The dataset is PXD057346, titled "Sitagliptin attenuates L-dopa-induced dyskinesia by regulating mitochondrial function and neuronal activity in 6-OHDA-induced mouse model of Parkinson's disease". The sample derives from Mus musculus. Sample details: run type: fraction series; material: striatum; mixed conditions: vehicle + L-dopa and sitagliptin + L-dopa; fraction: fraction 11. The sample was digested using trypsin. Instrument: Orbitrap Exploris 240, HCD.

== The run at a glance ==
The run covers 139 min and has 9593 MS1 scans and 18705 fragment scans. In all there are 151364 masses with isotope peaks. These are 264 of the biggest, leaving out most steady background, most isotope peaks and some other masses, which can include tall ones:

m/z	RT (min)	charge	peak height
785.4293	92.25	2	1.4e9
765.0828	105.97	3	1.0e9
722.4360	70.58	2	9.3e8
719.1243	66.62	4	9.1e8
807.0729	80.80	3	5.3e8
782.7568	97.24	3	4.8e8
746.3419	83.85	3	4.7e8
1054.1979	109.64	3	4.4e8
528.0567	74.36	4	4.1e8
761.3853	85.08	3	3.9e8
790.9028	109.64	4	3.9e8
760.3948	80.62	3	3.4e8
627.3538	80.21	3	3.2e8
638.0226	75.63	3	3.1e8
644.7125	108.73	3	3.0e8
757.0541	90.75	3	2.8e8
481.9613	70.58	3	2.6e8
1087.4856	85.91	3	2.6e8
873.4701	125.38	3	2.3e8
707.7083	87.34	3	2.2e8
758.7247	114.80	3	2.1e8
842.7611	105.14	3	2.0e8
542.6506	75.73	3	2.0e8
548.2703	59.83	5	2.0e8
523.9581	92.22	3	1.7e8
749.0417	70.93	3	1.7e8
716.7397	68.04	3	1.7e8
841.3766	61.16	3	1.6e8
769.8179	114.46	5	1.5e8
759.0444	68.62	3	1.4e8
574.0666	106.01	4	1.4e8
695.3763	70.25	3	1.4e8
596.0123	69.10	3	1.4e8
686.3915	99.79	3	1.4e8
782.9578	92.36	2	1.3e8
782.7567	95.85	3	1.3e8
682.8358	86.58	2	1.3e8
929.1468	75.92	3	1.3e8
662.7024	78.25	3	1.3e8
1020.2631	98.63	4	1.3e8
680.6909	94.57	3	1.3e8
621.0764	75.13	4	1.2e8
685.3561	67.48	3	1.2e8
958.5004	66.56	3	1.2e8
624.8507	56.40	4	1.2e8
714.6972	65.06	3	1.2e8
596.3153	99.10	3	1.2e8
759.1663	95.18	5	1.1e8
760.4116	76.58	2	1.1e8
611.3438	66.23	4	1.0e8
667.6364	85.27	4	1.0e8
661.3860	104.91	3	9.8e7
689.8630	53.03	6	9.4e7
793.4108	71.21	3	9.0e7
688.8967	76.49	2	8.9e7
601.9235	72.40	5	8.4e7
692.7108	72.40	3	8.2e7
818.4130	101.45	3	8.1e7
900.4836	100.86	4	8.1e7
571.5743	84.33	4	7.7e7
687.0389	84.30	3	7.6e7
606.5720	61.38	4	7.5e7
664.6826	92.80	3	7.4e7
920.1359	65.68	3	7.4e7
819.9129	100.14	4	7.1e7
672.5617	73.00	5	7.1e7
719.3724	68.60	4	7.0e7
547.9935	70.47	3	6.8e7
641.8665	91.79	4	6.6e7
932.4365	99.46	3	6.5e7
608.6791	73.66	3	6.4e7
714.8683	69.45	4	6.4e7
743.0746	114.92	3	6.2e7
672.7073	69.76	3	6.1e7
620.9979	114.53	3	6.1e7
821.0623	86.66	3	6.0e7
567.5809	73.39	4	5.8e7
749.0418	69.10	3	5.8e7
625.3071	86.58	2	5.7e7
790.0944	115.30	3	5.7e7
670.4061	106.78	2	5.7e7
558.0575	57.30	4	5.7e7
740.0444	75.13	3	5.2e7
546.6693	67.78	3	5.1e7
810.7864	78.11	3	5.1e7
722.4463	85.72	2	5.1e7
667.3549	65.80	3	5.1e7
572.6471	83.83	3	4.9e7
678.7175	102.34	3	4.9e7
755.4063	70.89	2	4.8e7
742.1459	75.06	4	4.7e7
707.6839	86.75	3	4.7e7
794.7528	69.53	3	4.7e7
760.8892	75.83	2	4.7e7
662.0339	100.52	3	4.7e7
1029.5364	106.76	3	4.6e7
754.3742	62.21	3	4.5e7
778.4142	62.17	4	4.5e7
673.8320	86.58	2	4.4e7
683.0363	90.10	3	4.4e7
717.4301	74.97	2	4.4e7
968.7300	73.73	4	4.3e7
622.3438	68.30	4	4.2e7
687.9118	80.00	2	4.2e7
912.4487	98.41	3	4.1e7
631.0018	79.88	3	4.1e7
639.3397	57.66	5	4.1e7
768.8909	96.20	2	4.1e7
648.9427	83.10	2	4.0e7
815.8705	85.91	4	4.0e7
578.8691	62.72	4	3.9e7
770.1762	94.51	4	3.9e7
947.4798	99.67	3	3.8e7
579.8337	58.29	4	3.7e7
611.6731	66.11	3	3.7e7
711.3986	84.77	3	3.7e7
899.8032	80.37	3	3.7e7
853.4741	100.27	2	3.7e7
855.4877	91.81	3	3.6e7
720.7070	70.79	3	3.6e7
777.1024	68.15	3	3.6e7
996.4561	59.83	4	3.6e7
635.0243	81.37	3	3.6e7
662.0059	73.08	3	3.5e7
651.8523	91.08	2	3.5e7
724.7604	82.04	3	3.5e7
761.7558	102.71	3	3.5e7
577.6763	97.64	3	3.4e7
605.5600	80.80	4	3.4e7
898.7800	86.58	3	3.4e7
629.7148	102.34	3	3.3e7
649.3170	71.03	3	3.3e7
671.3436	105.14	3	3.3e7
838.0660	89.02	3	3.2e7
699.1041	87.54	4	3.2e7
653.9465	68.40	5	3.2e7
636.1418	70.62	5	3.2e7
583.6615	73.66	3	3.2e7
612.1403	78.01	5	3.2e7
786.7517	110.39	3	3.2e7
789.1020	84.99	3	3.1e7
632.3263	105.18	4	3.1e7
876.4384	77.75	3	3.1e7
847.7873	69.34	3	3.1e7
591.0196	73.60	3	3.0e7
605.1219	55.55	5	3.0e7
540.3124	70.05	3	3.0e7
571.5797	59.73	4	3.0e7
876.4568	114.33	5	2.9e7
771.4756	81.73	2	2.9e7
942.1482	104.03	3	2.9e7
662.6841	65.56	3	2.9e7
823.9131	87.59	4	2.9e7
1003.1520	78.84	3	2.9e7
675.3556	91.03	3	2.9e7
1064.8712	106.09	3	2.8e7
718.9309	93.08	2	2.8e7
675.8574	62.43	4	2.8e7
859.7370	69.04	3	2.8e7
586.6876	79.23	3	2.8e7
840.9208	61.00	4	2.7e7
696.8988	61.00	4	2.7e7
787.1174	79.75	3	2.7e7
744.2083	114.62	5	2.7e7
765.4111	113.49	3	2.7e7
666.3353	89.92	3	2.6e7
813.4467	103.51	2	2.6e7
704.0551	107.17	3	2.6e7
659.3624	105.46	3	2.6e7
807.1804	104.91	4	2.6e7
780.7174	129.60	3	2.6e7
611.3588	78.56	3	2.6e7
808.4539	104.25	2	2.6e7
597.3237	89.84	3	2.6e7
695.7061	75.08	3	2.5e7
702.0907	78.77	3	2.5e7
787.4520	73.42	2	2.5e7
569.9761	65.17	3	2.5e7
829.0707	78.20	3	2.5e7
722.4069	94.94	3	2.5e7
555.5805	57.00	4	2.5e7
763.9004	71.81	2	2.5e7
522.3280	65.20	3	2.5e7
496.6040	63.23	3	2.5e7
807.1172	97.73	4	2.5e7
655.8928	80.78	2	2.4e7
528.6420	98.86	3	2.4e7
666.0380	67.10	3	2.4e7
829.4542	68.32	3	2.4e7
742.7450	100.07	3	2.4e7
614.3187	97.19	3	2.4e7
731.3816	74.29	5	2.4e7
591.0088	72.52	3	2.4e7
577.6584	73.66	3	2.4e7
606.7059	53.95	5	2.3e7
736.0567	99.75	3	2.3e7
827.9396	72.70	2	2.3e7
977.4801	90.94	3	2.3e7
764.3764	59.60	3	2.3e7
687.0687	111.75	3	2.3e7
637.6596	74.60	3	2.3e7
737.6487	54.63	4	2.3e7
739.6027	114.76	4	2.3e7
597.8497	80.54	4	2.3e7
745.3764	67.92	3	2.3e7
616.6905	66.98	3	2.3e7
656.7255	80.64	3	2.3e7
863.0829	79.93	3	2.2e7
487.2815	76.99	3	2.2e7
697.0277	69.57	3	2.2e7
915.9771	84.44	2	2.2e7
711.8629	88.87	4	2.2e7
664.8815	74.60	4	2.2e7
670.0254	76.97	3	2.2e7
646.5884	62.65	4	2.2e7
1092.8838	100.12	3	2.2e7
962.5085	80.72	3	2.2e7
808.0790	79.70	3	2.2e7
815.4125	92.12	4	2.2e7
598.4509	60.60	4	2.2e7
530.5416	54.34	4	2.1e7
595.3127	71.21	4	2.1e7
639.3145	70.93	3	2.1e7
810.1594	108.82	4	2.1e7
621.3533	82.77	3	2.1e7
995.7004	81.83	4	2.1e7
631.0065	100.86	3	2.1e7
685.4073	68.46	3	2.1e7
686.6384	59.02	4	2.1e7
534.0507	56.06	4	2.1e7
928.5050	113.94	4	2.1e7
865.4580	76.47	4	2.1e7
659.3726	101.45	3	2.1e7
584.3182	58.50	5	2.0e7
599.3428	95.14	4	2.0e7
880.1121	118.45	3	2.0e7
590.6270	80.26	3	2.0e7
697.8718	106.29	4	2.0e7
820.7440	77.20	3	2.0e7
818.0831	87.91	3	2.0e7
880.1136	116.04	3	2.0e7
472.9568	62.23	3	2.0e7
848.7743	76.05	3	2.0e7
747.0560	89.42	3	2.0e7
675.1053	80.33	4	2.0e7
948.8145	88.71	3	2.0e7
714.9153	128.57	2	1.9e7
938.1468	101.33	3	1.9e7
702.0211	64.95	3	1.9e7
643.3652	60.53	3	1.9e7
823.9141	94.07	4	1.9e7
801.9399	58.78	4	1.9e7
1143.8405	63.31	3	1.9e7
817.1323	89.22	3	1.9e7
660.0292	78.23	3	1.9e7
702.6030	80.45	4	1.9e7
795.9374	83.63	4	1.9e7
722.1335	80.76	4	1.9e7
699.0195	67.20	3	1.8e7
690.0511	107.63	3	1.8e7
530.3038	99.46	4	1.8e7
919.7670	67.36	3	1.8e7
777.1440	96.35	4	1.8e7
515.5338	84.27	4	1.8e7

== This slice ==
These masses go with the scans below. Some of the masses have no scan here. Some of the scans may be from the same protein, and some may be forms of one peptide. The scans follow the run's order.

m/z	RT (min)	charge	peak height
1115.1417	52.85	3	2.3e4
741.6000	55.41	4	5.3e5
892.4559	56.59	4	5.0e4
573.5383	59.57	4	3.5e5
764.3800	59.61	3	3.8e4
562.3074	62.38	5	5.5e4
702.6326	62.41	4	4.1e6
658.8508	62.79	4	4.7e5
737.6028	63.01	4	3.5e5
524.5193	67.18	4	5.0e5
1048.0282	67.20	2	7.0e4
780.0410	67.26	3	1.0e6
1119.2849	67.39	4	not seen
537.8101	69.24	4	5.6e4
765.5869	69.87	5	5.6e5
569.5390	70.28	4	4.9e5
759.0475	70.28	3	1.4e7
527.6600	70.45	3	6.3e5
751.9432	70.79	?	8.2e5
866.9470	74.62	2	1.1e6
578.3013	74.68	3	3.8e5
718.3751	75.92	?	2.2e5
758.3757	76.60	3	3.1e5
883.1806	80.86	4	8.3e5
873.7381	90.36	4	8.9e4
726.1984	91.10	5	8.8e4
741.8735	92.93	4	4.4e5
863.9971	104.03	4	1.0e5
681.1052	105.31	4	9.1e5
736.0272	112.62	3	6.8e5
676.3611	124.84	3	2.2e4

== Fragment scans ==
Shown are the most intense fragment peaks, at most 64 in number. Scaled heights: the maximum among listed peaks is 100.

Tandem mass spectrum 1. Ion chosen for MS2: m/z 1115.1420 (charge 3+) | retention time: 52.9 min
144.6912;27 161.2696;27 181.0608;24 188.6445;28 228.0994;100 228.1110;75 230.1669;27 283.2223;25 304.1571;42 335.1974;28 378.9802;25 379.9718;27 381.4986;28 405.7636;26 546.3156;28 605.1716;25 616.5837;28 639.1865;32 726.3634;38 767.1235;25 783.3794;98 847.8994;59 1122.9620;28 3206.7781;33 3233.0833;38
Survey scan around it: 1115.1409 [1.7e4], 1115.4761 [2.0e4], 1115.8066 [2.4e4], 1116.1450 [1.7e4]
Annotated peaks: b9^2 at 783.3794; b10^2 at 847.8994; y2 at 304.1571
Suggested sequence: (+229.16)-K(+229.16)FVEEEDDDEEEEEENLDDQDER (60%)

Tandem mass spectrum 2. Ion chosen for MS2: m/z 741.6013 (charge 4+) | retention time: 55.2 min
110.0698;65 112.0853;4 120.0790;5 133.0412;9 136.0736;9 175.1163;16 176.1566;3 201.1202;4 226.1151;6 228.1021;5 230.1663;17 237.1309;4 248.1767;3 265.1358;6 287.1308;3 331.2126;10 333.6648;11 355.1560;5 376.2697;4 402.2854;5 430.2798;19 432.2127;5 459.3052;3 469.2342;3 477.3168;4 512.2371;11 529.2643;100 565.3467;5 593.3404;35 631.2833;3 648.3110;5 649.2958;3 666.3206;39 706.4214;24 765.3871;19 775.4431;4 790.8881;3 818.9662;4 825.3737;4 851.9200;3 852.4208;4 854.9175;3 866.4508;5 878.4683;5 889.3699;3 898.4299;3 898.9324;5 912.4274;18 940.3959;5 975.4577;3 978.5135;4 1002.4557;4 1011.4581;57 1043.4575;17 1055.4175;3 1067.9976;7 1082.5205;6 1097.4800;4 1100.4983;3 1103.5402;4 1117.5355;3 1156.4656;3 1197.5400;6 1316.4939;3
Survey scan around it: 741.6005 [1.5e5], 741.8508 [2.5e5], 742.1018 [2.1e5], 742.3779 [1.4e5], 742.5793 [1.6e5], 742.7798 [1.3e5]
Annotated peaks: y4 at 529.2643; Imm-H at 110.0698; y5 at 666.3206; b3 at 593.3404; b4 at 706.4214; y6 at 765.3871; b2 at 430.2798; b14^2 at 912.4274; cleaved tag at 230.1663; b16^2 at 1043.4575; y1 at 175.1163; y4-17 at 512.2371; y5^2 at 333.6648; b1 at 331.2126; Imm-Y at 136.0736; Imm-C(cam) at 133.0412; PQ internal at 226.1151; y4^2 at 265.1358; b7 at 1082.5205; b8 at 1197.5400; b5 at 866.4508; a3 at 565.3467; PQE internal at 355.1560; y5-18 at 648.3110; y7 at 878.4683; a2 at 402.2854; y3 at 432.2127; VH internal at 237.1309; Imm-R-17 at 112.0853; y5-17 at 649.2958; b11^2 at 790.8881; y2-17 at 287.1308; b13^2 at 854.9175
Suggested sequence: (+229.16)-TVYLC(+57.02)TDDNLRGADM(+15.99)DIVHPQER (99%)

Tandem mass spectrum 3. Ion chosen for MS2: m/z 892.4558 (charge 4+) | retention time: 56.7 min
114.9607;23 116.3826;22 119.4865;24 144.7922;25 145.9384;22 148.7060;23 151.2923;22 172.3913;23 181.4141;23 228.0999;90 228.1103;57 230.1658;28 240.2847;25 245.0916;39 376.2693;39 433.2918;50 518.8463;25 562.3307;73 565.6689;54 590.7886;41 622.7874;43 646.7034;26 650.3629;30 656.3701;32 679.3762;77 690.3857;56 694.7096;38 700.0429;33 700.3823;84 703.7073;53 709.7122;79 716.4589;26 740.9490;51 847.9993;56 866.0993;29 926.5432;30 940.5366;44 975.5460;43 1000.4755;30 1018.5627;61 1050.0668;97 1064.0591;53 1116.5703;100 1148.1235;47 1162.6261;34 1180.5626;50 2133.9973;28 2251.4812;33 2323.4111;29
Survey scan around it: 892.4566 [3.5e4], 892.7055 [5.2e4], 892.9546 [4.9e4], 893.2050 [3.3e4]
Annotated peaks: b12^3 at 709.7122; y3 at 562.3307; y4 at 690.3857; b8^2 at 847.9993; b8^3 at 565.6689; b12^2 at 1064.0591; b6^2 at 740.9490; y2 at 433.2918; y8-64 at 1180.5626; b10^2 at 940.5366; y8^2 at 622.7874; b11-17^2 at 975.5460; y8-64^2 at 590.7886; y1 at 376.2693; b11^3 at 656.3701; y6 at 1000.4755; cleaved tag at 230.1658; b2 at 716.4589
Suggested sequence: (+229.16)-K(+229.16)EPFYK(+229.16)VDGQSC(+57.02)PVPM(+15.99)M(+15.99)YQEGK(+229.16) (99%)

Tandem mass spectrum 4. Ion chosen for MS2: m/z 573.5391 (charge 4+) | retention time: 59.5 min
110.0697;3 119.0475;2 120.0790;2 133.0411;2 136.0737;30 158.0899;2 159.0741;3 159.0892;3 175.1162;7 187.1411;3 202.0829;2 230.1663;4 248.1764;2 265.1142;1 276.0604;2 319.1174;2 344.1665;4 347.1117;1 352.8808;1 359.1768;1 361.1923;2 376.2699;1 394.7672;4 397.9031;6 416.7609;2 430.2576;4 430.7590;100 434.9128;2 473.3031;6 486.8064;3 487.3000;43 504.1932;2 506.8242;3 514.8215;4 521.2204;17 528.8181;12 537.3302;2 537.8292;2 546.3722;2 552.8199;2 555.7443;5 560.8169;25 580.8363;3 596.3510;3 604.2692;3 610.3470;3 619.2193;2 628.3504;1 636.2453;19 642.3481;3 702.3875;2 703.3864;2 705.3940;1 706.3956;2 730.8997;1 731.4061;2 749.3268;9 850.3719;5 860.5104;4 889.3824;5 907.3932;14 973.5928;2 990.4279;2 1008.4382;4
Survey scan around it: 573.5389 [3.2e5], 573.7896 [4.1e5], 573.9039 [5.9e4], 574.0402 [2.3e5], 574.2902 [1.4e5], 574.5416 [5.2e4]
Annotated peaks: b4^2 at 430.7590; b5^2 at 487.3000; Imm-Y at 136.0737; b6^2 at 560.8169; y4 at 636.2453; y3 at 521.2204; y7 at 907.3932; y5 at 749.3268; y1 at 175.1162; y7-18 at 889.3824; y6 at 850.3719; y8 at 1008.4382; b4 at 860.5104; cleaved tag at 230.1663; y2-17 at 344.1665; Imm-W at 159.0892; GT internal at 159.0741; b7^2 at 642.3481; DC(+57.02) internal at 276.0604; Imm-C(cam) at 133.0411; y2 at 361.1923; y1-17 at 158.0899; C(+57.02)W-28 internal at 319.1174; y8-18 at 990.4279; y3-17 at 504.1932; b5 at 973.5928; y4-17 at 619.2193; YT internal at 265.1142; C(+57.02)W internal at 347.1117
Suggested sequence: (+229.16)-K(+229.16)GTDIM(+15.99)YTGTLDC(+57.02)WR (99%)

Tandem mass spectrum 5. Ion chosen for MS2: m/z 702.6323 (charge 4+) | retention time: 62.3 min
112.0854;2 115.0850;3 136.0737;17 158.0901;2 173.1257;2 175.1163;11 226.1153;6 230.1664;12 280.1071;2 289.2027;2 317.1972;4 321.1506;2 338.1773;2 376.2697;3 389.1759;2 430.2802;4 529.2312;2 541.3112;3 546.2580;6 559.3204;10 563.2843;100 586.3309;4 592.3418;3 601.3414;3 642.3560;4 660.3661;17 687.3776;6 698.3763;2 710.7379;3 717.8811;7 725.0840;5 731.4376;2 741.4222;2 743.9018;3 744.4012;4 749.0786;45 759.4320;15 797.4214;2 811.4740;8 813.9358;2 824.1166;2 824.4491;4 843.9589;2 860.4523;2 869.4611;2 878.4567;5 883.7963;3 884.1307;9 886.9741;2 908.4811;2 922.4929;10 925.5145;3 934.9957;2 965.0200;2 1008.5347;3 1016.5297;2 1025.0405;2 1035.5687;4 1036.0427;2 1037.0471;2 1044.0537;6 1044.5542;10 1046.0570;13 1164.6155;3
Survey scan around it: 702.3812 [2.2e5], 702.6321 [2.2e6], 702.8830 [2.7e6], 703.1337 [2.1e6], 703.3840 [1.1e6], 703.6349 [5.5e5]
Annotated peaks: y4 at 563.2843; b15^3 at 749.0786; b4 at 660.3661; Imm-Y at 136.0737; b5 at 759.4320; cleaved tag at 230.1664; y1 at 175.1163; b3 at 559.3204; b6 at 922.4929; PLQK(+229.16)D internal at 811.4740; b10^2 at 717.8811; PQ internal at 226.1153; y4-17 at 546.2580; y9^2 at 687.3776; y12-17^2 at 878.4567; y10^2 at 744.4012; b4-18 at 642.3560; y6 at 1035.5687; b1 at 317.1972; b2 at 430.2802; b17^3+i at 824.4491; b8 at 1164.6155; QK(+229.16)D internal at 601.3414; b14^3 at 710.7379; b3-18 at 541.3112; Imm-R-17 at 112.0854; y2-17 at 321.1506; b5-18 at 741.4222; y2 at 338.1773; y1-17 at 158.0901; y14-17^2 at 1016.5297; y14^2 at 1025.0405; prec-17^4 at 698.3763; a5 at 731.4376; b17^3 at 824.1166; PQY internal at 389.1759; y11-17^2 at 813.9358; b13^2 at 886.9741; a1 at 289.2027; y13-17^2 at 934.9957
Suggested sequence: (+229.16)-SLETVYLERNPLQK(+229.16)DPQYR (99%)

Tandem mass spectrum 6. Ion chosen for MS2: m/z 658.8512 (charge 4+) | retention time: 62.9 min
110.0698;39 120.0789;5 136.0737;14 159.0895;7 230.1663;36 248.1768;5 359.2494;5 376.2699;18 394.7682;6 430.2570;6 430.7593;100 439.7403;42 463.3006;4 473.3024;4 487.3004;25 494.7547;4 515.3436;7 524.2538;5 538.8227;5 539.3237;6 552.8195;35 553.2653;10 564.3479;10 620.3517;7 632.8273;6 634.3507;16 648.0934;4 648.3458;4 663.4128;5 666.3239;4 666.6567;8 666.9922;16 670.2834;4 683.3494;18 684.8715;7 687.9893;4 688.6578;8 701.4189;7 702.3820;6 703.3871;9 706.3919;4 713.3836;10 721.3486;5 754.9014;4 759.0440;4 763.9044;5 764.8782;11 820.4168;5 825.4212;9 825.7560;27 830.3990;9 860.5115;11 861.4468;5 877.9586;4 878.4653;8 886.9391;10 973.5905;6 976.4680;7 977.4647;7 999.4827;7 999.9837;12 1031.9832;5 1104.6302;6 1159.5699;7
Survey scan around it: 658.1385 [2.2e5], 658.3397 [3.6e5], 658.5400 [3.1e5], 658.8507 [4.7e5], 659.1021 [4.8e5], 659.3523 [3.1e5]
Against scan 4, the neutral mass is about 341.25 Da heavier. Recurring here: that scan's b4, b4^2, b5 and b5^2.
Annotated peaks: b4^2 at 430.7593; y4^2 at 439.7403; cleaved tag at 230.1663; b6^2 at 552.8195; b5^2 at 487.3004; y1 at 376.2699; y9^2 at 683.3494; b7^2 at 634.3507; Imm-Y at 136.0737; b4 at 860.5115; y10^2 at 764.8782; b9^2 at 713.3836; y12^2 at 886.9391; y11^2 at 830.3990; y4 at 878.4653; y3-17 at 701.4189; Imm-W at 159.0895; y5-17+i at 977.4647; y5-17 at 976.4680; y2-17 at 515.3436; b8^2 at 684.8715; b5 at 973.5905; b6 at 1104.6302; y8^2 at 632.8273; y4-17 at 861.4468; b10^2 at 763.9044; b10-18^2 at 754.9014; b12^2 at 877.9586
Suggested sequence: (+229.16)-K(+229.16)GTDIMYTGTLDC(+57.02)WRK(+229.16) (99%)

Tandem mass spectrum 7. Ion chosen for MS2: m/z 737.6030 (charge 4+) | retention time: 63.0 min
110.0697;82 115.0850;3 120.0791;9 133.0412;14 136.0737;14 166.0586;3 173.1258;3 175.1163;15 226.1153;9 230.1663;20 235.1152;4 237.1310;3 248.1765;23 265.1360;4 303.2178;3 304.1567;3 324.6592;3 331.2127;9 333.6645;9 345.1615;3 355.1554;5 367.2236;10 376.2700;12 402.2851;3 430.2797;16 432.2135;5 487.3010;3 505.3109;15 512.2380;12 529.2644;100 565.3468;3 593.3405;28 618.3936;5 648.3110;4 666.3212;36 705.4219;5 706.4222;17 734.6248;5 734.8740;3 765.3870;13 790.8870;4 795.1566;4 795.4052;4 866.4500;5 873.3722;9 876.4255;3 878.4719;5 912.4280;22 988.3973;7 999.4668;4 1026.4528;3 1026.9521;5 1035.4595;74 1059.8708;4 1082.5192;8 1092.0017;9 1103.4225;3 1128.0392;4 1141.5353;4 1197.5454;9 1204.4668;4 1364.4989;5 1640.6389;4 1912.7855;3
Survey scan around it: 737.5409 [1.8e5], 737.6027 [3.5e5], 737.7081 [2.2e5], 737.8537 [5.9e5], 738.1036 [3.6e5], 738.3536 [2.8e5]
Relative to scan 2, this peptide measures about 15.99 Da lighter. The peaks in common include scan 2's y1, y3, y4, y4^2, y5, y5^2, y6 and y7. Moved by the same mass, divided by the ion's charge: scan 2's b16^2 to 1035.4595.
Annotated peaks: y4 at 529.2644; Imm-H at 110.0697; b16^2 at 1035.4595; y5 at 666.3212; b3 at 593.3405; b14^2 at 912.4280; cleaved tag at 230.1663; b4 at 706.4222; b2 at 430.2797; y1 at 175.1163; Imm-C(cam) at 133.0412; Imm-Y at 136.0737; y6 at 765.3870; y4-17 at 512.2380; b17^2 at 1092.0017; y5^2 at 333.6645; b1 at 331.2127; b8 at 1197.5454; PQ internal at 226.1153; b7 at 1082.5192; b5 at 866.4500; y3 at 432.2135; y7 at 878.4719; PQE internal at 355.1554; b16-17^2 at 1026.9521; b18^2 at 1141.5353; y4^2 at 265.1360; y5-18 at 648.3110; b11^2 at 790.8870; HP internal at 235.1152; a2 at 402.2851; a3 at 565.3468; a1 at 303.2178; y5-18^2 at 324.6592; VH internal at 237.1310; y2 at 304.1567; b16-18^2 at 1026.4528
Suggested sequence: (+229.16)-TVYLC(+57.02)TDDNLRGADMDIVHPQER (99%)

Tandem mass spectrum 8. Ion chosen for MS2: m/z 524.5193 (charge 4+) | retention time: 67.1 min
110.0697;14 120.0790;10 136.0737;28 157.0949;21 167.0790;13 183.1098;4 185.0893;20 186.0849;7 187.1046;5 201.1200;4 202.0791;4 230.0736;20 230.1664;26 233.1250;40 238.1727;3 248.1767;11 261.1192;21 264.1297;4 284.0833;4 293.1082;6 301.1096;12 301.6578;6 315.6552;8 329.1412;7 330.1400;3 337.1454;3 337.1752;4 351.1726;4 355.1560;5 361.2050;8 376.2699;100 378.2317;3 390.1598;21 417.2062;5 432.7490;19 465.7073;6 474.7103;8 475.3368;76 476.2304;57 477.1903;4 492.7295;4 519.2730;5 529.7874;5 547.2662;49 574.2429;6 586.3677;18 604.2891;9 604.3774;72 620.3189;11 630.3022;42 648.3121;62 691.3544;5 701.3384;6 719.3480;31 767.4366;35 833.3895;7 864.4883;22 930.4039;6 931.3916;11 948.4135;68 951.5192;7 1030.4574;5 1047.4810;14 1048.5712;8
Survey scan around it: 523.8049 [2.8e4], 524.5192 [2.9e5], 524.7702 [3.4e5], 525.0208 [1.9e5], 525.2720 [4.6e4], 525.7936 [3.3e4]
Annotated peaks: y1 at 376.2699; y2 at 475.3368; y3 at 604.3774; b7 at 948.4135; b4 at 648.3121; b2 at 476.2304; b3 at 547.2662; b4-18 at 630.3022; PY-28 internal at 233.1250; y4 at 767.4366; b5 at 719.3480; Imm-Y at 136.0737; cleaved tag at 230.1664; y5 at 864.4883; PY internal at 261.1192; PYE internal at 390.1598; PS-28 internal at 157.0949; ND internal at 230.0736; PS internal at 185.0893; y5^2 at 432.7490; y3-18 at 586.3677; b8 at 1047.4810; PS-18 internal at 167.0790; AND internal at 301.1096; a4 at 620.3189; b7-17 at 931.3916; y7 at 1048.5712; b1 at 361.2050; y6 at 951.5192; NDV internal at 329.1412; AN internal at 186.0849; b6 at 833.3895; b5-18 at 701.3384; b7-18 at 930.4039; YE internal at 293.1082; PSPYE internal at 574.2429; a3 at 519.2730; a5 at 691.3544; b8-17 at 1030.4574; ND-28 internal at 202.0791; SPYE internal at 477.1903; y2^2 at 238.1727
Suggested sequence: (+229.16)-MDATANDVPSPYEVK(+229.16) (99%)

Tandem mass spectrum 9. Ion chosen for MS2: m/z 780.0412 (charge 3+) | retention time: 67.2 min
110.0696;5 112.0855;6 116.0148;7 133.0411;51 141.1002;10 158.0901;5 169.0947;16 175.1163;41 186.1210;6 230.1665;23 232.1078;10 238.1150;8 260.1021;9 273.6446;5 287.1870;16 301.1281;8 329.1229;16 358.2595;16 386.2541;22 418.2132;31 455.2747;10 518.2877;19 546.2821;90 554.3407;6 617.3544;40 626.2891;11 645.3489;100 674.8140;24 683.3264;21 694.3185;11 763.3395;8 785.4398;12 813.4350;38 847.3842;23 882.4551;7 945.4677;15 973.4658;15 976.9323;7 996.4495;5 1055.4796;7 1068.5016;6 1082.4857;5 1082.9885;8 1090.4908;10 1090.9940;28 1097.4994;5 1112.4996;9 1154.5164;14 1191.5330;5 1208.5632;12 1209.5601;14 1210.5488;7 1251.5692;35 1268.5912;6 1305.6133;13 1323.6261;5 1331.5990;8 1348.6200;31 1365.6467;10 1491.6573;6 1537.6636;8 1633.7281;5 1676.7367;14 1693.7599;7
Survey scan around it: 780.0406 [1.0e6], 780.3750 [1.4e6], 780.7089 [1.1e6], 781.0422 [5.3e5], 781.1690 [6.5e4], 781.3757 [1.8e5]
Annotated peaks: b4 at 645.3489; b3 at 546.2821; Imm-C(cam) at 133.0411; y1 at 175.1163; a4 at 617.3544; b6 at 813.4350; y10-17 at 1251.5692; y11-17 at 1348.6200; y3 at 418.2132; y11-17^2 at 674.8140; cleaved tag at 230.1665; y14^2 at 847.3842; b2 at 386.2541; y11^2 at 683.3264; a3 at 518.2877; a2 at 358.2595; b1 at 287.1870; PA internal at 169.0947; PAC(+57.02) internal at 329.1229; a7 at 945.4677; b7 at 973.4658; y14-17 at 1676.7367; y9-17 at 1154.5164; a6 at 785.4398; y10-17^2 at 626.2891; y5 at 694.3185; VC(+57.02)-28 internal at 232.1078; PA-28 internal at 141.1002; y11 at 1365.6467; VC(+57.02) internal at 260.1021; y12^2 at 763.3395; y14 at 1693.7599; y16^2 at 976.9323; Imm-R-17 at 112.0855; y10 at 1268.5912; y8-17 at 1097.4994; y1-17 at 158.0901; y7-17 at 996.4495
Suggested sequence: (+229.16)-GVC(+57.02)VPAC(+57.02)PPGTYRFEGWR (99%)

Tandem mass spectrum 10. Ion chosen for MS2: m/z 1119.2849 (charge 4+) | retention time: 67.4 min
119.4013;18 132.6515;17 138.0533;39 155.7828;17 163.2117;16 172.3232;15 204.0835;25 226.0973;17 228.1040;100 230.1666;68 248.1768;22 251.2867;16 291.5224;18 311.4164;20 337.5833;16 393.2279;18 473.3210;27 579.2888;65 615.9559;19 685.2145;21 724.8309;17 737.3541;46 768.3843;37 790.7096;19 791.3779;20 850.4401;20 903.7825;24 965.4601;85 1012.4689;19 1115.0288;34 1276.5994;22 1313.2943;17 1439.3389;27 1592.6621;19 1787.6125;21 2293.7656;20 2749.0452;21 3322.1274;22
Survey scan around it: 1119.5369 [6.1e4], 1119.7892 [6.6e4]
Annotated peaks: b7 at 965.4601; cleaved tag at 230.1666; b3 at 579.2888; b5 at 737.3541; y9^2 at 768.3843; y2 at 473.3210; b6 at 850.4401; y14^2 at 1012.4689; b1 at 393.2279
Suggested sequence: (+229.16)-YADGTIDVEEVTENPK(+229.16)TEVC(+57.02)GGDK(+229.16)GPC(+57.02)C(+57.02)AC(+57.02)PK(+229.16) selected as M+1 (70%); or (+229.16)-YADGTIDVEEVTEN(+0.98)PK(+229.16)TEVC(+57.02)GGDK(+229.16)GPC(+57.02)C(+57.02)AC(+57.02)PK(+229.16) (20%)

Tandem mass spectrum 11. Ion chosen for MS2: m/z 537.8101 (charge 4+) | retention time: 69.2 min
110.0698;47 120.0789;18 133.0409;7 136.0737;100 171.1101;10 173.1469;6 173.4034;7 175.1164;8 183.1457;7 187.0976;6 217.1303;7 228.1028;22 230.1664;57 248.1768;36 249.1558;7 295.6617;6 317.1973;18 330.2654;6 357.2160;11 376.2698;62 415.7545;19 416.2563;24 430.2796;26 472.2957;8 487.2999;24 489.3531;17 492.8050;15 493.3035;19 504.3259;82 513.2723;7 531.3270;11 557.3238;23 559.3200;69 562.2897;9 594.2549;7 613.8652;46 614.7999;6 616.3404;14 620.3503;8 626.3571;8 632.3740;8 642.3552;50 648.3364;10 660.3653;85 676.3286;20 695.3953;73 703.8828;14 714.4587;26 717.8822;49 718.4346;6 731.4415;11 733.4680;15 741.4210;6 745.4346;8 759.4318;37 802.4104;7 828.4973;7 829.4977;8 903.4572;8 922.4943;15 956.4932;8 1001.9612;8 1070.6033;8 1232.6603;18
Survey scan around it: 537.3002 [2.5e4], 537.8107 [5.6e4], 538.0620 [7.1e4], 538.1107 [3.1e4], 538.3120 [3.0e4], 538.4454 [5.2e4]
Relative to scan 5, the neutral mass is about 659.29 Da lighter. Shared peaks include scan 5's b1, b2, b3, b4, b5, b6 and b10^2. Moved by the same mass, divided by the ion's charge: scan 5's y6 to 376.2698 (y1 here), y14^2 to 695.3953 (y9^2 here).
Annotated peaks: Imm-Y at 136.0737; b4 at 660.3653; y2 at 504.3259; y9^2 at 695.3953; b3 at 559.3200; y1 at 376.2698; cleaved tag at 230.1664; b4-18 at 642.3552; b10^2 at 717.8822; y8^2 at 613.8652; b5 at 759.4318; y4 at 714.4587; b2 at 430.2796; y2-17 at 487.2999; y7^2 at 557.3238; b1 at 317.1973; b6 at 922.4943; y6^2 at 492.8050; a5 at 731.4415; a3 at 531.3270; YLER internal at 562.2897; a4 at 632.3740; LERN internal at 513.2723; y5 at 828.4973; b5-18 at 741.4210
Suggested sequence: (+229.16)-SLETVYLERNPLQK(+229.16) (99%)

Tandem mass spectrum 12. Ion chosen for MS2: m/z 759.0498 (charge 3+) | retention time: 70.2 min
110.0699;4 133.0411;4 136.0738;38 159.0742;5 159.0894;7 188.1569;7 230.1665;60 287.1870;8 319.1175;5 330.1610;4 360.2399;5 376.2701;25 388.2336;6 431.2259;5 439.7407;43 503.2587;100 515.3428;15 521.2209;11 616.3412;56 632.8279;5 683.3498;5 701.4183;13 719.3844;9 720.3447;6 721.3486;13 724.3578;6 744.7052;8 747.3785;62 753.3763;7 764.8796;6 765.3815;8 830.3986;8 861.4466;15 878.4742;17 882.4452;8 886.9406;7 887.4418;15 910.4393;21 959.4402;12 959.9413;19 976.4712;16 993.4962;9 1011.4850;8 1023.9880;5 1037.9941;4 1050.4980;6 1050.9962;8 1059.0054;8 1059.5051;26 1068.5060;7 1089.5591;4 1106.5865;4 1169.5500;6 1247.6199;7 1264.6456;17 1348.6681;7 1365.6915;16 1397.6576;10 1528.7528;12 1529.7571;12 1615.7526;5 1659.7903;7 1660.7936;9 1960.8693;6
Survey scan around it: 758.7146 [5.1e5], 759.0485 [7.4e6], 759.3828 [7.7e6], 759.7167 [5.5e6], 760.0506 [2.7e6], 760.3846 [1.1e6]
Relative to scan 6, the neutral mass is about 357.25 Da lighter. The peaks in common include that scan's y1, y4, y4^2, y8^2, y9^2, y10^2, y11^2 and y12^2. Moved by the same mass: that scan's b4 to 503.2587 (b3 here), b5 to 616.3412 (b4 here), b6 to 747.3785 (b5 here).
Annotated peaks: b3 at 503.2587; b5 at 747.3785; cleaved tag at 230.1665; b4 at 616.3412; y4^2 at 439.7407; Imm-Y at 136.0738; y1 at 376.2701; b6 at 910.4393; y4 at 878.4742; y8 at 1264.6456; y5-17 at 976.4712; y9 at 1365.6915; y2-17 at 515.3428; y4-17 at 861.4466; y12^2+i at 887.4418; y3-17 at 701.4183; y10+i at 1529.7571; y10 at 1528.7528; b11 at 1397.6576; y11+i at 1660.7936; y5 at 993.4962; a5 at 719.3844; a6 at 882.4452; b1 at 287.1870; y10^2+i at 765.3815; b7 at 1011.4850; y11^2 at 830.3986; y11 at 1659.7903; b8 at 1068.5060; prec-17^3 at 753.3763; Imm-W at 159.0894; y12^2 at 886.9406; y8-17 at 1247.6199; y9-17 at 1348.6681; y10^2 at 764.8796; b2 at 388.2336; b8-18 at 1050.4980; b9 at 1169.5500; y4-17^2 at 431.2259; y8^2 at 632.8279; y9^2 at 683.3498; a2 at 360.2399; TG internal at 159.0742; Imm-C(cam) at 133.0411; y6 at 1106.5865; y6-17 at 1089.5591; TDI internal at 330.1610
Suggested sequence: (+229.16)-GTDIMYTGTLDC(+57.02)WRK(+229.16) (99%)

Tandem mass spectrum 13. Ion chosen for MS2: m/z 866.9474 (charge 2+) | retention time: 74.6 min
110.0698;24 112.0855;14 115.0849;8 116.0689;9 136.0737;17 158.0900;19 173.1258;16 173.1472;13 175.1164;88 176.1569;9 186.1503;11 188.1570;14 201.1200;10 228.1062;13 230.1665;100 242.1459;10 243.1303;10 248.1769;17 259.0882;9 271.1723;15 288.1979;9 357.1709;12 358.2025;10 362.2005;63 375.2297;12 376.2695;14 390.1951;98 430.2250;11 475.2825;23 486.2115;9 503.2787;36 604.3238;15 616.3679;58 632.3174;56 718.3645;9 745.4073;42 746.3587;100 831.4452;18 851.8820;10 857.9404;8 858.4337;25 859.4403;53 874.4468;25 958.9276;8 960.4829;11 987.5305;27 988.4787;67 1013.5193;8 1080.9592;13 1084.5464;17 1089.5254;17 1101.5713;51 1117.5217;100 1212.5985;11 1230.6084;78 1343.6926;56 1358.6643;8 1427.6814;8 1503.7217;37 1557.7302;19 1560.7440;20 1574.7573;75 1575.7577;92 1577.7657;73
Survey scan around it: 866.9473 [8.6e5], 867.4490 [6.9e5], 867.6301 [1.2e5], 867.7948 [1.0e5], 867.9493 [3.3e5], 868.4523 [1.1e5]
Annotated peaks: b7 at 1117.5217; b4 at 746.3587; cleaved tag at 230.1665; b1 at 390.1951; y1 at 175.1164; b8 at 1230.6084; b6 at 988.4787; a1 at 362.2005; y5 at 616.3679; y11 at 1343.6926; b3 at 632.3174; b5 at 859.4403; y9 at 1101.5713; y6 at 745.4073; b2 at 503.2787; y8 at 987.5305; prec-17^2 at 858.4337; y7 at 874.4468; a2 at 475.2825; y1-17 at 158.0900; a5 at 831.4452; y9-17 at 1084.5464; a7 at 1089.5254; SL-28 internal at 173.1258; a3 at 604.3238; y2-17 at 271.1723; Imm-R-17 at 112.0855; IEN internal at 357.1709; y3 at 375.2297; a6 at 960.4829; b8-18 at 1212.5985; LQ internal at 242.1459; SL internal at 201.1200; y3-17 at 358.2025; IE internal at 243.1303; a4 at 718.3645; EE internal at 259.0882; y2 at 288.1979; ENLE internal at 486.2115; b9 at 1358.6643; prec-18^2 at 857.9404; b10-18 at 1427.6814
Suggested sequence: (+229.16)-C(+57.02)IENLEELQSLR (99%)

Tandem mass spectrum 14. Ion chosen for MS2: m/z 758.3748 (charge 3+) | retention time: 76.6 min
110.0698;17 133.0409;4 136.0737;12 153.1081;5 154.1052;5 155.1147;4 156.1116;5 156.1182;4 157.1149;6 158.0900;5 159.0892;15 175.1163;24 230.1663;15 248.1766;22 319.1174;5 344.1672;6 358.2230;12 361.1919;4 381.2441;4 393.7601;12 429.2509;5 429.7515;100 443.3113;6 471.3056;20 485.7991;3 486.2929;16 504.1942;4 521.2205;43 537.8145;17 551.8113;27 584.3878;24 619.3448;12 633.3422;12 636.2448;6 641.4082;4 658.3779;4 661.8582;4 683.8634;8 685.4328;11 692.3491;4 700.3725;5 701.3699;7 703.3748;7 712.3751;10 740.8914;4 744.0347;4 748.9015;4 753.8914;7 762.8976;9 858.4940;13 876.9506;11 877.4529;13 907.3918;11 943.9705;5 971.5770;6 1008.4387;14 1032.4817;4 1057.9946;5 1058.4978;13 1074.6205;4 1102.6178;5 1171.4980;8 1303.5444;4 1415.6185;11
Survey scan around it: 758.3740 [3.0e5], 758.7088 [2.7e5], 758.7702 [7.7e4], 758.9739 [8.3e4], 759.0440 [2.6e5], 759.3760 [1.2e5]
Relative to scan 4, this peptide measures about 18.02 Da lighter. The peaks in common include that scan's y1, y2, y3, y4, y7 and y8. Moved by the same mass, divided by the ion's charge: that scan's b6^2 to 551.8113, b7^2 to 633.3422.
Annotated peaks: y3 at 521.2205; b6^2 at 551.8113; y1 at 175.1163; Imm-W at 159.0892; cleaved tag at 230.1663; y8 at 1008.4387; b12^2+i at 877.4529; b7^2 at 633.3422; Imm-Y at 136.0737; b12^2 at 876.9506; y7 at 907.3918; b9^2 at 712.3751; b10^2 at 762.8976; b8^2 at 683.8634; y9 at 1171.4980; b9-18^2 at 703.3748; b10-18^2 at 753.8914; y2-17 at 344.1672; y4 at 636.2448; y1-17 at 158.0900; b6 at 1102.6178; y3-17 at 504.1942; a6 at 1074.6205; Imm-C(cam) at 133.0409; y2 at 361.1919
Suggested sequence: (+229.16)-K(+229.16)GT(-18.01)DIM(+15.99)YTGTLDC(+57.02)WR (50%); or (+229.16)-K(+229.16)GTD(-18.01)IM(+15.99)YTGTLDC(+57.02)WR (35%)

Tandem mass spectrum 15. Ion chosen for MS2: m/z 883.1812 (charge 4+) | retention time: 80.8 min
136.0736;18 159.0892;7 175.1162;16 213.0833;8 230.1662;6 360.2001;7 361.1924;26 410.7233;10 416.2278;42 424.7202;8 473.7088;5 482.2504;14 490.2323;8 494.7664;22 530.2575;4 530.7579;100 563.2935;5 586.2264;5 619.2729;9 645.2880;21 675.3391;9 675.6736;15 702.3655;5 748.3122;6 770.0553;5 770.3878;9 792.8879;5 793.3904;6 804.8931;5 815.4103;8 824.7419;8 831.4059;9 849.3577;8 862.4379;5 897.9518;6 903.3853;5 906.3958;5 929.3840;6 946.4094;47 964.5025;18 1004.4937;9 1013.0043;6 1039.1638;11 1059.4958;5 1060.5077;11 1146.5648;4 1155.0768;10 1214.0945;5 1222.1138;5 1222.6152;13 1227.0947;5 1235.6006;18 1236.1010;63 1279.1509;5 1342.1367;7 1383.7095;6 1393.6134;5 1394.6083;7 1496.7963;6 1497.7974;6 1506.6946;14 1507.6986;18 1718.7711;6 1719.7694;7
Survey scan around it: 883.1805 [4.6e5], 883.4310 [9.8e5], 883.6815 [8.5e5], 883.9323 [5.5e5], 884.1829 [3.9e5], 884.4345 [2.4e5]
Annotated peaks: b7^2 at 530.7579; b21^2 at 1236.1010; y7 at 946.4094; b2 at 416.2278; y2 at 361.1924; Imm-Y at 136.0736; y22^2 at 1235.6006; y13+i at 1507.6986; y1 at 175.1162; b16^3+i at 675.6736; y13 at 1506.6946; b7 at 1060.5077; b16^3 at 675.3391; b20^3+i at 770.3878; b5-17 at 831.4059; y4 at 619.2729; b5^2 at 424.7202; y6 at 849.3577; PN(+0.98) internal at 213.0833; y3 at 490.2323; b4^2 at 360.2001; Imm-W at 159.0892; y12+i at 1394.6083; y15+i at 1719.7694; b14-17^2 at 897.9518; b12-17^2+i at 793.3904; cleaved tag at 230.1662; y5 at 748.3122; y7-17 at 929.3840; y15 at 1718.7711; b20^3 at 770.0553; b4-17 at 702.3655; y7^2 at 473.7088; y12 at 1393.6134; b12-17^2 at 792.8879; PTEEE internal at 586.2264; b3 at 563.2935; y8 at 1059.4958; y22-17^2 at 1227.0947
Suggested sequence: (+229.16)-ADFREPN(+0.98)AQVSRPIPDIGGGYIPTEEEWR (99%)

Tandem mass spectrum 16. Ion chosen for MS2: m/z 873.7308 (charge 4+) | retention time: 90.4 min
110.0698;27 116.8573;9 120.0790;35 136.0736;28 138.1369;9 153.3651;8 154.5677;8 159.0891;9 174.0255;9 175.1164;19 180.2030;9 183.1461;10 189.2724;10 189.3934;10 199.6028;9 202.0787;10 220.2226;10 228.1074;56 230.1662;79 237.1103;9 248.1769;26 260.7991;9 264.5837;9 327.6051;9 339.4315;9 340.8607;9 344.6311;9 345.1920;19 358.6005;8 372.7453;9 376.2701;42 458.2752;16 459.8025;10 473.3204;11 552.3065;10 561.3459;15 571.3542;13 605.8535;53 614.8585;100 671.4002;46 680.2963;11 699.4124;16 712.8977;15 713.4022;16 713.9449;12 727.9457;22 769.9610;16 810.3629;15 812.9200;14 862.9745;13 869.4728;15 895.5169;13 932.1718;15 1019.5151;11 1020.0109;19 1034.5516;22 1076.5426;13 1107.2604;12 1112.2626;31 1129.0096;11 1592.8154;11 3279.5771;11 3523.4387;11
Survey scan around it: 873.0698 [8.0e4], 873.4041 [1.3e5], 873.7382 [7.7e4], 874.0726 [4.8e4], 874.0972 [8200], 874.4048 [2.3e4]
Annotated peaks: b7^2 at 614.8585; cleaved tag at 230.1662; y6^2 at 605.8535; b8^2 at 671.4002; y1 at 376.2701; Imm-Y at 136.0736; b9^2 at 727.9457; b14^2 at 1034.5516; y13^2+i at 1020.0109; b1 at 345.1920; y8^2+i at 713.4022; b2 at 458.2752; b4 at 699.4124; y3 at 561.3459; y8^2 at 712.8977; prec-17^4 at 869.4728; b12^2 at 895.5169; b3 at 571.3542; y13^2 at 1019.5151; y4^2 at 459.8025
Suggested sequence: (+229.16)-DLIQGK(+229.16)DLLTAYYDVDYEK(+229.16)NAK(+229.16) (99%)

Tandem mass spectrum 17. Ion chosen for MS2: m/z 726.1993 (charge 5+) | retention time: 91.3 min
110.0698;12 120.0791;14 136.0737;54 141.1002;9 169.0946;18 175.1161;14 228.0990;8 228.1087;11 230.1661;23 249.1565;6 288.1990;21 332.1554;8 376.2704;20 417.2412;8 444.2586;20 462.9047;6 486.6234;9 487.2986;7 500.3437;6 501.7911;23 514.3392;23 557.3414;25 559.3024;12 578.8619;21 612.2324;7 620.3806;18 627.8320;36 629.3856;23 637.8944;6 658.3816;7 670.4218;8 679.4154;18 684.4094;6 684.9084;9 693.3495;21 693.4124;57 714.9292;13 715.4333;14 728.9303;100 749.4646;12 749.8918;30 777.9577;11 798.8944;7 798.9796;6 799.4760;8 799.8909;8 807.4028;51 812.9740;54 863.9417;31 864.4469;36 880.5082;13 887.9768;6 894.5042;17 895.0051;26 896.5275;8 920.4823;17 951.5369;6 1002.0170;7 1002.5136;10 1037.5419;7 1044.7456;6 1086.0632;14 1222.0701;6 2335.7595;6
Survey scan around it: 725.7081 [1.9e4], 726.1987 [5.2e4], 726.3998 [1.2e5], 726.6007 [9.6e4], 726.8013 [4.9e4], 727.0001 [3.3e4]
Annotated peaks: b9^2 at 728.9303; b8^2 at 693.4124; b11^2 at 812.9740; Imm-Y at 136.0737; y11^2 at 807.4028; y12^2+i at 864.4469; y8^2 at 627.8320; y12^2 at 863.9417; y10^2 at 749.8918; b12^2+i at 895.0051; b3 at 557.3414; cleaved tag at 230.1661; y6^2 at 501.7911; b7^2 at 629.3856; b5^2 at 514.3392; y2 at 288.1990; b6^2 at 578.8619; y9^2 at 693.3495; b2 at 444.2586; b7-18^2 at 620.3806; AP internal at 169.0946; y13^2 at 920.4823; b12^2 at 894.5042; y1 at 175.1161; y16^2 at 1086.0632; y7^2 at 559.3024; Imm-H at 110.0698; y14^2+i at 1002.5136; AP-28 internal at 141.1002; b8-18^2+i at 684.9084; b4 at 670.4218; PAY internal at 332.1554; y3 at 417.2412; y11-17^2 at 798.8944; y14^2 at 1002.0170; K(+229.16)E internal at 487.2986; y15^2 at 1037.5419; b8-18^2 at 684.4094
Suggested sequence: (+229.16)-DVIIK(+229.16)ETQAPAYLIDLMHDK(+229.16)NNEIR (99%)

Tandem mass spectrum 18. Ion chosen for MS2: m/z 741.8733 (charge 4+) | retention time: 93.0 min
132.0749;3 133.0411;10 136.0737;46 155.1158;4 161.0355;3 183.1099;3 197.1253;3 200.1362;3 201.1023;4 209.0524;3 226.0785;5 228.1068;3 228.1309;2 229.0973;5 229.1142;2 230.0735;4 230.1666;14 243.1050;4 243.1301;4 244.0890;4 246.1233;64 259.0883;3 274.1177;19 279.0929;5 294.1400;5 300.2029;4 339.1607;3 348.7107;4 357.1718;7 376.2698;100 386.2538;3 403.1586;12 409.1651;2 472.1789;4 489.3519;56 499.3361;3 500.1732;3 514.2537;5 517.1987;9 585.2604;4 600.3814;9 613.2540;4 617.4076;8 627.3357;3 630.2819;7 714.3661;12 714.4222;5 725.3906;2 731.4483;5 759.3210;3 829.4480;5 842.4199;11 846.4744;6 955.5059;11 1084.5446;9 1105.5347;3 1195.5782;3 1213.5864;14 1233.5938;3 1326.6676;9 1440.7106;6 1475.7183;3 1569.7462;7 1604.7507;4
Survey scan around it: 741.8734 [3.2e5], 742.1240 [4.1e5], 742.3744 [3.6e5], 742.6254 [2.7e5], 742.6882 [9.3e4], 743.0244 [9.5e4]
Annotated peaks: y1 at 376.2698; a2 at 246.1233; y2 at 489.3519; Imm-Y at 136.0737; b2 at 274.1177; cleaved tag at 230.1666; b3 at 403.1586; a1 at 133.0411; b4 at 517.1987; y3-17 at 600.3814; y3 at 617.4076; IEN internal at 357.1718; b5 at 630.2819; y5 at 846.4744; y4 at 731.4483; y5-17 at 829.4480; RELD internal at 514.2537; EN-18 internal at 226.0785; y4-17 at 714.4222; YD internal at 279.0929; DN internal at 230.0735; b5-17 at 613.2540; EN internal at 244.0890; NQ internal at 243.1050; IE internal at 243.1301; IEN-18 internal at 339.1607; b6 at 759.3210; NL-28 internal at 200.1362; b4-17 at 500.1732; EE internal at 259.0883; LD internal at 229.1142; NL internal at 228.1309
Suggested sequence: C(+57.02)IENLEELQSLRELDLYDNQIK(+229.16) (90%)

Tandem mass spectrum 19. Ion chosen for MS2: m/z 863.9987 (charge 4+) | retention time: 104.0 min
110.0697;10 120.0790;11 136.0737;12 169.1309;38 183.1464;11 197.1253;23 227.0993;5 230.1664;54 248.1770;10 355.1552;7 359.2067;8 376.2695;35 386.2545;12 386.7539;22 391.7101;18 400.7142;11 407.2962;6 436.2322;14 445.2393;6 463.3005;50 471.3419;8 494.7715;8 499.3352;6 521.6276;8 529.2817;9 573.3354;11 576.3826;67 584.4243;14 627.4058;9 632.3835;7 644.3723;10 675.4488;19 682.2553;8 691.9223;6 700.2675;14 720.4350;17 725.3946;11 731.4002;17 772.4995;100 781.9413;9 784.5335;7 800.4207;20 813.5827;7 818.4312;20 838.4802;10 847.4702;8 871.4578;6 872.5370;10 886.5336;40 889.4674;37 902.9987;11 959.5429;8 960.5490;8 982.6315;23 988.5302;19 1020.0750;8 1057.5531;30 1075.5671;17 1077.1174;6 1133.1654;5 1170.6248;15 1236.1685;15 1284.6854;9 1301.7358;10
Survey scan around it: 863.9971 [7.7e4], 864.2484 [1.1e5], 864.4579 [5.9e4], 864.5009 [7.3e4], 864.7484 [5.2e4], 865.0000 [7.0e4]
Annotated peaks: y5 at 772.4995; y3 at 576.3826; cleaved tag at 230.1664; y2 at 463.3005; b13^2 at 886.5336; PV-28 internal at 169.1309; b7 at 889.4674; y1 at 376.2695; b9-18 at 1057.5531; y7 at 982.6315; PV internal at 197.1253; y5^2 at 386.7539; b6 at 818.4312; b6-18 at 800.4207; y4 at 675.4488; b8 at 988.5302; b9 at 1075.5671; b5 at 731.4002; b19^2 at 1236.1685; LIK(+229.16) internal at 584.4243; PEQETD internal at 700.2675; b3 at 573.3354; b4 at 644.3723; b11 at 1301.7358; b20^2 at 1284.6854; y14^2 at 1020.0750; IK(+229.16) internal at 471.3419; b1 at 359.2067; PEQ internal at 355.1552; b7-18 at 871.4578; PE internal at 227.0993; y16^2 at 1133.1654
Suggested sequence: (+229.16)-EITASSAVSILIK(+229.16)PEQETDPLPVISK(+229.16) (99%)

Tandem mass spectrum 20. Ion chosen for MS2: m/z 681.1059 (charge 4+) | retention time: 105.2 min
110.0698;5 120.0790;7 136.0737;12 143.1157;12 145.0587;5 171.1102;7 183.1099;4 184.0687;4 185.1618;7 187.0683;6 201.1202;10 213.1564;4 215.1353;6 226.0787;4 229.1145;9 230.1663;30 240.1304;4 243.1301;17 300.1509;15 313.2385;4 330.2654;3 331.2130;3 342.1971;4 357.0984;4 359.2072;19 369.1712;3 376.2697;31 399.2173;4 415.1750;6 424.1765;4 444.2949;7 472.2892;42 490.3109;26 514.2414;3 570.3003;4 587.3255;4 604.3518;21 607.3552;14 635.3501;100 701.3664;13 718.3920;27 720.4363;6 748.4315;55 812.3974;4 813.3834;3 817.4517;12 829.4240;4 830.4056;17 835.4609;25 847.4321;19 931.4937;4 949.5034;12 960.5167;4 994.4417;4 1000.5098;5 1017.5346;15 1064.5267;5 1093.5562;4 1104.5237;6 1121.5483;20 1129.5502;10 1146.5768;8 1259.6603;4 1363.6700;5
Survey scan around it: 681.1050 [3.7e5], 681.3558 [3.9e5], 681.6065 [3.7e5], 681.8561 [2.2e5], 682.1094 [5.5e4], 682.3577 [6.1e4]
Annotated peaks: b3 at 635.3501; b4 at 748.4315; b2 at 472.2892; y1 at 376.2697; cleaved tag at 230.1663; y4 at 718.3920; y2 at 490.3109; b5 at 835.4609; y3 at 604.3518; b8 at 1121.5483; y5 at 847.4321; b1 at 359.2072; IE internal at 243.1301; y5-17 at 830.4056; y7 at 1017.5346; GIE internal at 300.1509; a3 at 607.3552; y4-17 at 701.3664; b6 at 949.5034; Imm-Y at 136.0737; GI-28 internal at 143.1157; b5-18 at 817.4517; LS internal at 201.1202; y8-17 at 1129.5502; EV internal at 229.1145; y8 at 1146.5768; GI internal at 171.1102; a2 at 444.2949; VI-28 internal at 185.1618; a4 at 720.4363; N(+0.98)GIE internal at 415.1750; b8-17 at 1104.5237; IE-28 internal at 215.1353; EG internal at 187.0683; b10 at 1363.6700; y7-17 at 1000.5098; b7 at 1064.5267; y3-17 at 587.3255; y6 at 960.5167; b6-18 at 931.4937; a8 at 1093.5562; GIEV internal at 399.2173; IEV internal at 342.1971; LS-18 internal at 183.1099; y9 at 1259.6603; VI internal at 213.1564; y5-18 at 829.4240; a1 at 331.2130
Suggested sequence: (+229.16)-ELYLSNN(+0.98)GIEVIEGLENNNK(+229.16) (95%)

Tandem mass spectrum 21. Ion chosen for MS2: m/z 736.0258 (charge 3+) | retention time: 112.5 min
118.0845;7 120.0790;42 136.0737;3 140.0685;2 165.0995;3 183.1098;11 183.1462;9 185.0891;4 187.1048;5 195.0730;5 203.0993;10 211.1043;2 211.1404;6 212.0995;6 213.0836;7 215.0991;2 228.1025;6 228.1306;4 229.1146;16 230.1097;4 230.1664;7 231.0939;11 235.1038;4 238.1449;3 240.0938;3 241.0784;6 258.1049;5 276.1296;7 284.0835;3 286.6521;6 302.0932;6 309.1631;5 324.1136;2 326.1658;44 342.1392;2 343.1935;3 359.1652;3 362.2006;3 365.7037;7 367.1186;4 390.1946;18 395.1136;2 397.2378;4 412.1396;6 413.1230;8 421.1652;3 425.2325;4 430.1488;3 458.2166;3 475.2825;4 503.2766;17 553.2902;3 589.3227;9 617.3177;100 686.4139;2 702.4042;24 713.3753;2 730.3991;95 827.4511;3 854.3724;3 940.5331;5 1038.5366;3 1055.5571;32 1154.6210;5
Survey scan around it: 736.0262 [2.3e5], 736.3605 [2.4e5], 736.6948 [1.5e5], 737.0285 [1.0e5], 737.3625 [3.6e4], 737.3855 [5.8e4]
Annotated peaks: b3 at 617.3177; b4 at 730.3991; PLD internal at 326.1658; Imm-F at 120.0790; b7 at 1055.5571; a4 at 702.4042; b1 at 390.1946; b2 at 503.2766; y2-18 at 229.1146; TE internal at 231.0939; TE-28 internal at 203.0993; LP-28 internal at 183.1462; a3 at 589.3227; FQ internal at 276.1296; TE-18 internal at 213.0836; cleaved tag at 230.1664; y1 at 118.0845; QT-18 internal at 212.0995; EGD internal at 302.0932; LP internal at 211.1404; b6 at 940.5331; b8 at 1154.6210; QE internal at 258.1049; DV-28 internal at 187.1048; QT internal at 230.1097; PLDV internal at 425.2325; a2 at 475.2825; LN internal at 228.1306; QEGD internal at 430.1488; a1 at 362.2006; EGD-18 internal at 284.0835; PLDVQ internal at 553.2902; b7-17 at 1038.5366; y4-18 at 458.2166; QE-18 internal at 240.0938; b5 at 827.4511; b4-17 at 713.3753; DV internal at 215.0991
Suggested sequence: (+229.16)-C(+57.02)LNLPLDVQEGDFQTEV (99%)

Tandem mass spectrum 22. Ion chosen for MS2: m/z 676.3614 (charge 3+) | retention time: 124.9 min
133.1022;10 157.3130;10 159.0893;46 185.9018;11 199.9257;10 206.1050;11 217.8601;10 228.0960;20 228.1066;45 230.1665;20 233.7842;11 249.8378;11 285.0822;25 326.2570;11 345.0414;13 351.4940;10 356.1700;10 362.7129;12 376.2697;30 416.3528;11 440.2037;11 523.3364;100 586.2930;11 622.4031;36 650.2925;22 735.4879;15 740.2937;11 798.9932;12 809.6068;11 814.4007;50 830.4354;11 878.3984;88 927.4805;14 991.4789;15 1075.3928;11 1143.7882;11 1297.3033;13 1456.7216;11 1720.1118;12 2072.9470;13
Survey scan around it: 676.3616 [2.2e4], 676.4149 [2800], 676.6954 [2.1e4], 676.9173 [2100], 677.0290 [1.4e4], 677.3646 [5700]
Annotated peaks: y2 at 523.3364; b6 at 878.3984; b6-64 at 814.4007; Imm-W at 159.0893; y3 at 622.4031; y1 at 376.2697; b4 at 650.2925; cleaved tag at 230.1665; y4 at 735.4879; b7 at 991.4789; b7-64 at 927.4805; b4-64 at 586.2930
Suggested sequence: (+229.16)-M(+15.99)DGTLDIWDLVFK(+229.16) (99%)

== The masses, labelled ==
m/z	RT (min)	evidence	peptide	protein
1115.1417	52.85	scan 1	(+229.16)-K(+229.16)FVEEEDDDEEEEEENLDDQDER (uncertain)	Supt6h, if the peptide is right
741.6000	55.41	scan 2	(+229.16)-TVYLC(+57.02)TDDNLRGADM(+15.99)DIVHPQER	Adgrb3
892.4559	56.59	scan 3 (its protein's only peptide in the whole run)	(+229.16)-K(+229.16)EPFYK(+229.16)VDGQSC(+57.02)PVPM(+15.99)M(+15.99)YQEGK(+229.16)	Serpinc1 (rests on one peptide)
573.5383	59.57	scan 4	(+229.16)-K(+229.16)GTDIM(+15.99)YTGTLDC(+57.02)WR	Slc25a5
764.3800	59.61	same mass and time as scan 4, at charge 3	(+229.16)-K(+229.16)GTDIM(+15.99)YTGTLDC(+57.02)WR	Slc25a5
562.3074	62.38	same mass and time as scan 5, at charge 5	(+229.16)-SLETVYLERNPLQK(+229.16)DPQYR	Ppp1r7
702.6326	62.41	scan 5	(+229.16)-SLETVYLERNPLQK(+229.16)DPQYR	Ppp1r7
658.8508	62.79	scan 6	(+229.16)-K(+229.16)GTDIMYTGTLDC(+57.02)WRK(+229.16)	Slc25a5
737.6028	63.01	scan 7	(+229.16)-TVYLC(+57.02)TDDNLRGADMDIVHPQER	Adgrb3
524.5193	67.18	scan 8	(+229.16)-MDATANDVPSPYEVK(+229.16)	Pdia3
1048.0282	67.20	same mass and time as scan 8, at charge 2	(+229.16)-MDATANDVPSPYEVK(+229.16)	Pdia3
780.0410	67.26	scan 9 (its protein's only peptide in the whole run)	(+229.16)-GVC(+57.02)VPAC(+57.02)PPGTYRFEGWR	Igf1r (rests on one peptide)
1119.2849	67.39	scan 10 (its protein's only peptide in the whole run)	(+229.16)-YADGTIDVEEVTENPK(+229.16)TEVC(+57.02)GGDK(+229.16)GPC(+57.02)C(+57.02)AC(+57.02)PK(+229.16) selected as M+1 (uncertain)	Igf1r (rests on one peptide)
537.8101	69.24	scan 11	(+229.16)-SLETVYLERNPLQK(+229.16)	Ppp1r7
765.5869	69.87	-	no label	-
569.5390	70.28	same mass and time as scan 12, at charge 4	(+229.16)-GTDIMYTGTLDC(+57.02)WRK(+229.16)	Slc25a5
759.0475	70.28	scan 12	(+229.16)-GTDIMYTGTLDC(+57.02)WRK(+229.16)	Slc25a5
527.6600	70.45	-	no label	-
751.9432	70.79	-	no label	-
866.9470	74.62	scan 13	(+229.16)-C(+57.02)IENLEELQSLR	Ppp1r7
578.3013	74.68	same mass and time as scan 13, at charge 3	(+229.16)-C(+57.02)IENLEELQSLR	Ppp1r7
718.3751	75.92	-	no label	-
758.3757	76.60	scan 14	(+229.16)-K(+229.16)GT(-18.01)DIM(+15.99)YTGTLDC(+57.02)WR (site uncertain)	Slc25a5
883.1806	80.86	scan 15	(+229.16)-ADFREPN(+0.98)AQVSRPIPDIGGGYIPTEEEWR	Ociad1
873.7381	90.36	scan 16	(+229.16)-DLIQGK(+229.16)DLLTAYYDVDYEK(+229.16)NAK(+229.16)	Pdia3
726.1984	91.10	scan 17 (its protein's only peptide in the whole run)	(+229.16)-DVIIK(+229.16)ETQAPAYLIDLMHDK(+229.16)NNEIR	Kifap3 (rests on one peptide)
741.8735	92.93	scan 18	C(+57.02)IENLEELQSLRELDLYDNQIK(+229.16)	Ppp1r7
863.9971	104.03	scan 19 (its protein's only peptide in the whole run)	(+229.16)-EITASSAVSILIK(+229.16)PEQETDPLPVISK(+229.16)	Snx29 (rests on one peptide)
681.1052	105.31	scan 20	(+229.16)-ELYLSNN(+0.98)GIEVIEGLENNNK(+229.16)	Ppp1r7
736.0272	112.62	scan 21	(+229.16)-C(+57.02)LNLPLDVQEGDFQTEV	Adgrb3
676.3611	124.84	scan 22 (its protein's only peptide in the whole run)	(+229.16)-M(+15.99)DGTLDIWDLVFK(+229.16)	Dnai2 (rests on one peptide)

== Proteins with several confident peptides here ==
- Scans 2, 7 and 21: 2 peptides of Adhesion G protein-coupled receptor B3 (Adgrb3, Q80ZF8). These scans cover residues 1280-1302 and 1506-1522 of its 1522 residues.
- Scans 4, 6, 12 and 14: 3 peptides of ADP/ATP translocase 2 (Slc25a5, P51881). These scans cover residues 245-260 of its 298 residues.
- Scans 5, 11, 13, 18 and 20: 5 peptides of Protein phosphatase 1 regulatory subunit 7 (Ppp1r7, Q3UM45). These scans cover residues 113-134, 257-276 and 323-341 of its 361 residues.
- Scans 8 and 16: 2 peptides of Protein disulfide-isomerase A3 (Pdia3, P27773). These scans cover residues 253-274 and 434-448 of its 505 residues.
- Scans 9 and 10: 2 peptides of Insulin-like growth factor 1 receptor (Igf1r, Q60751). These scans cover residues 258-275 and 674-705 of its 1373 residues.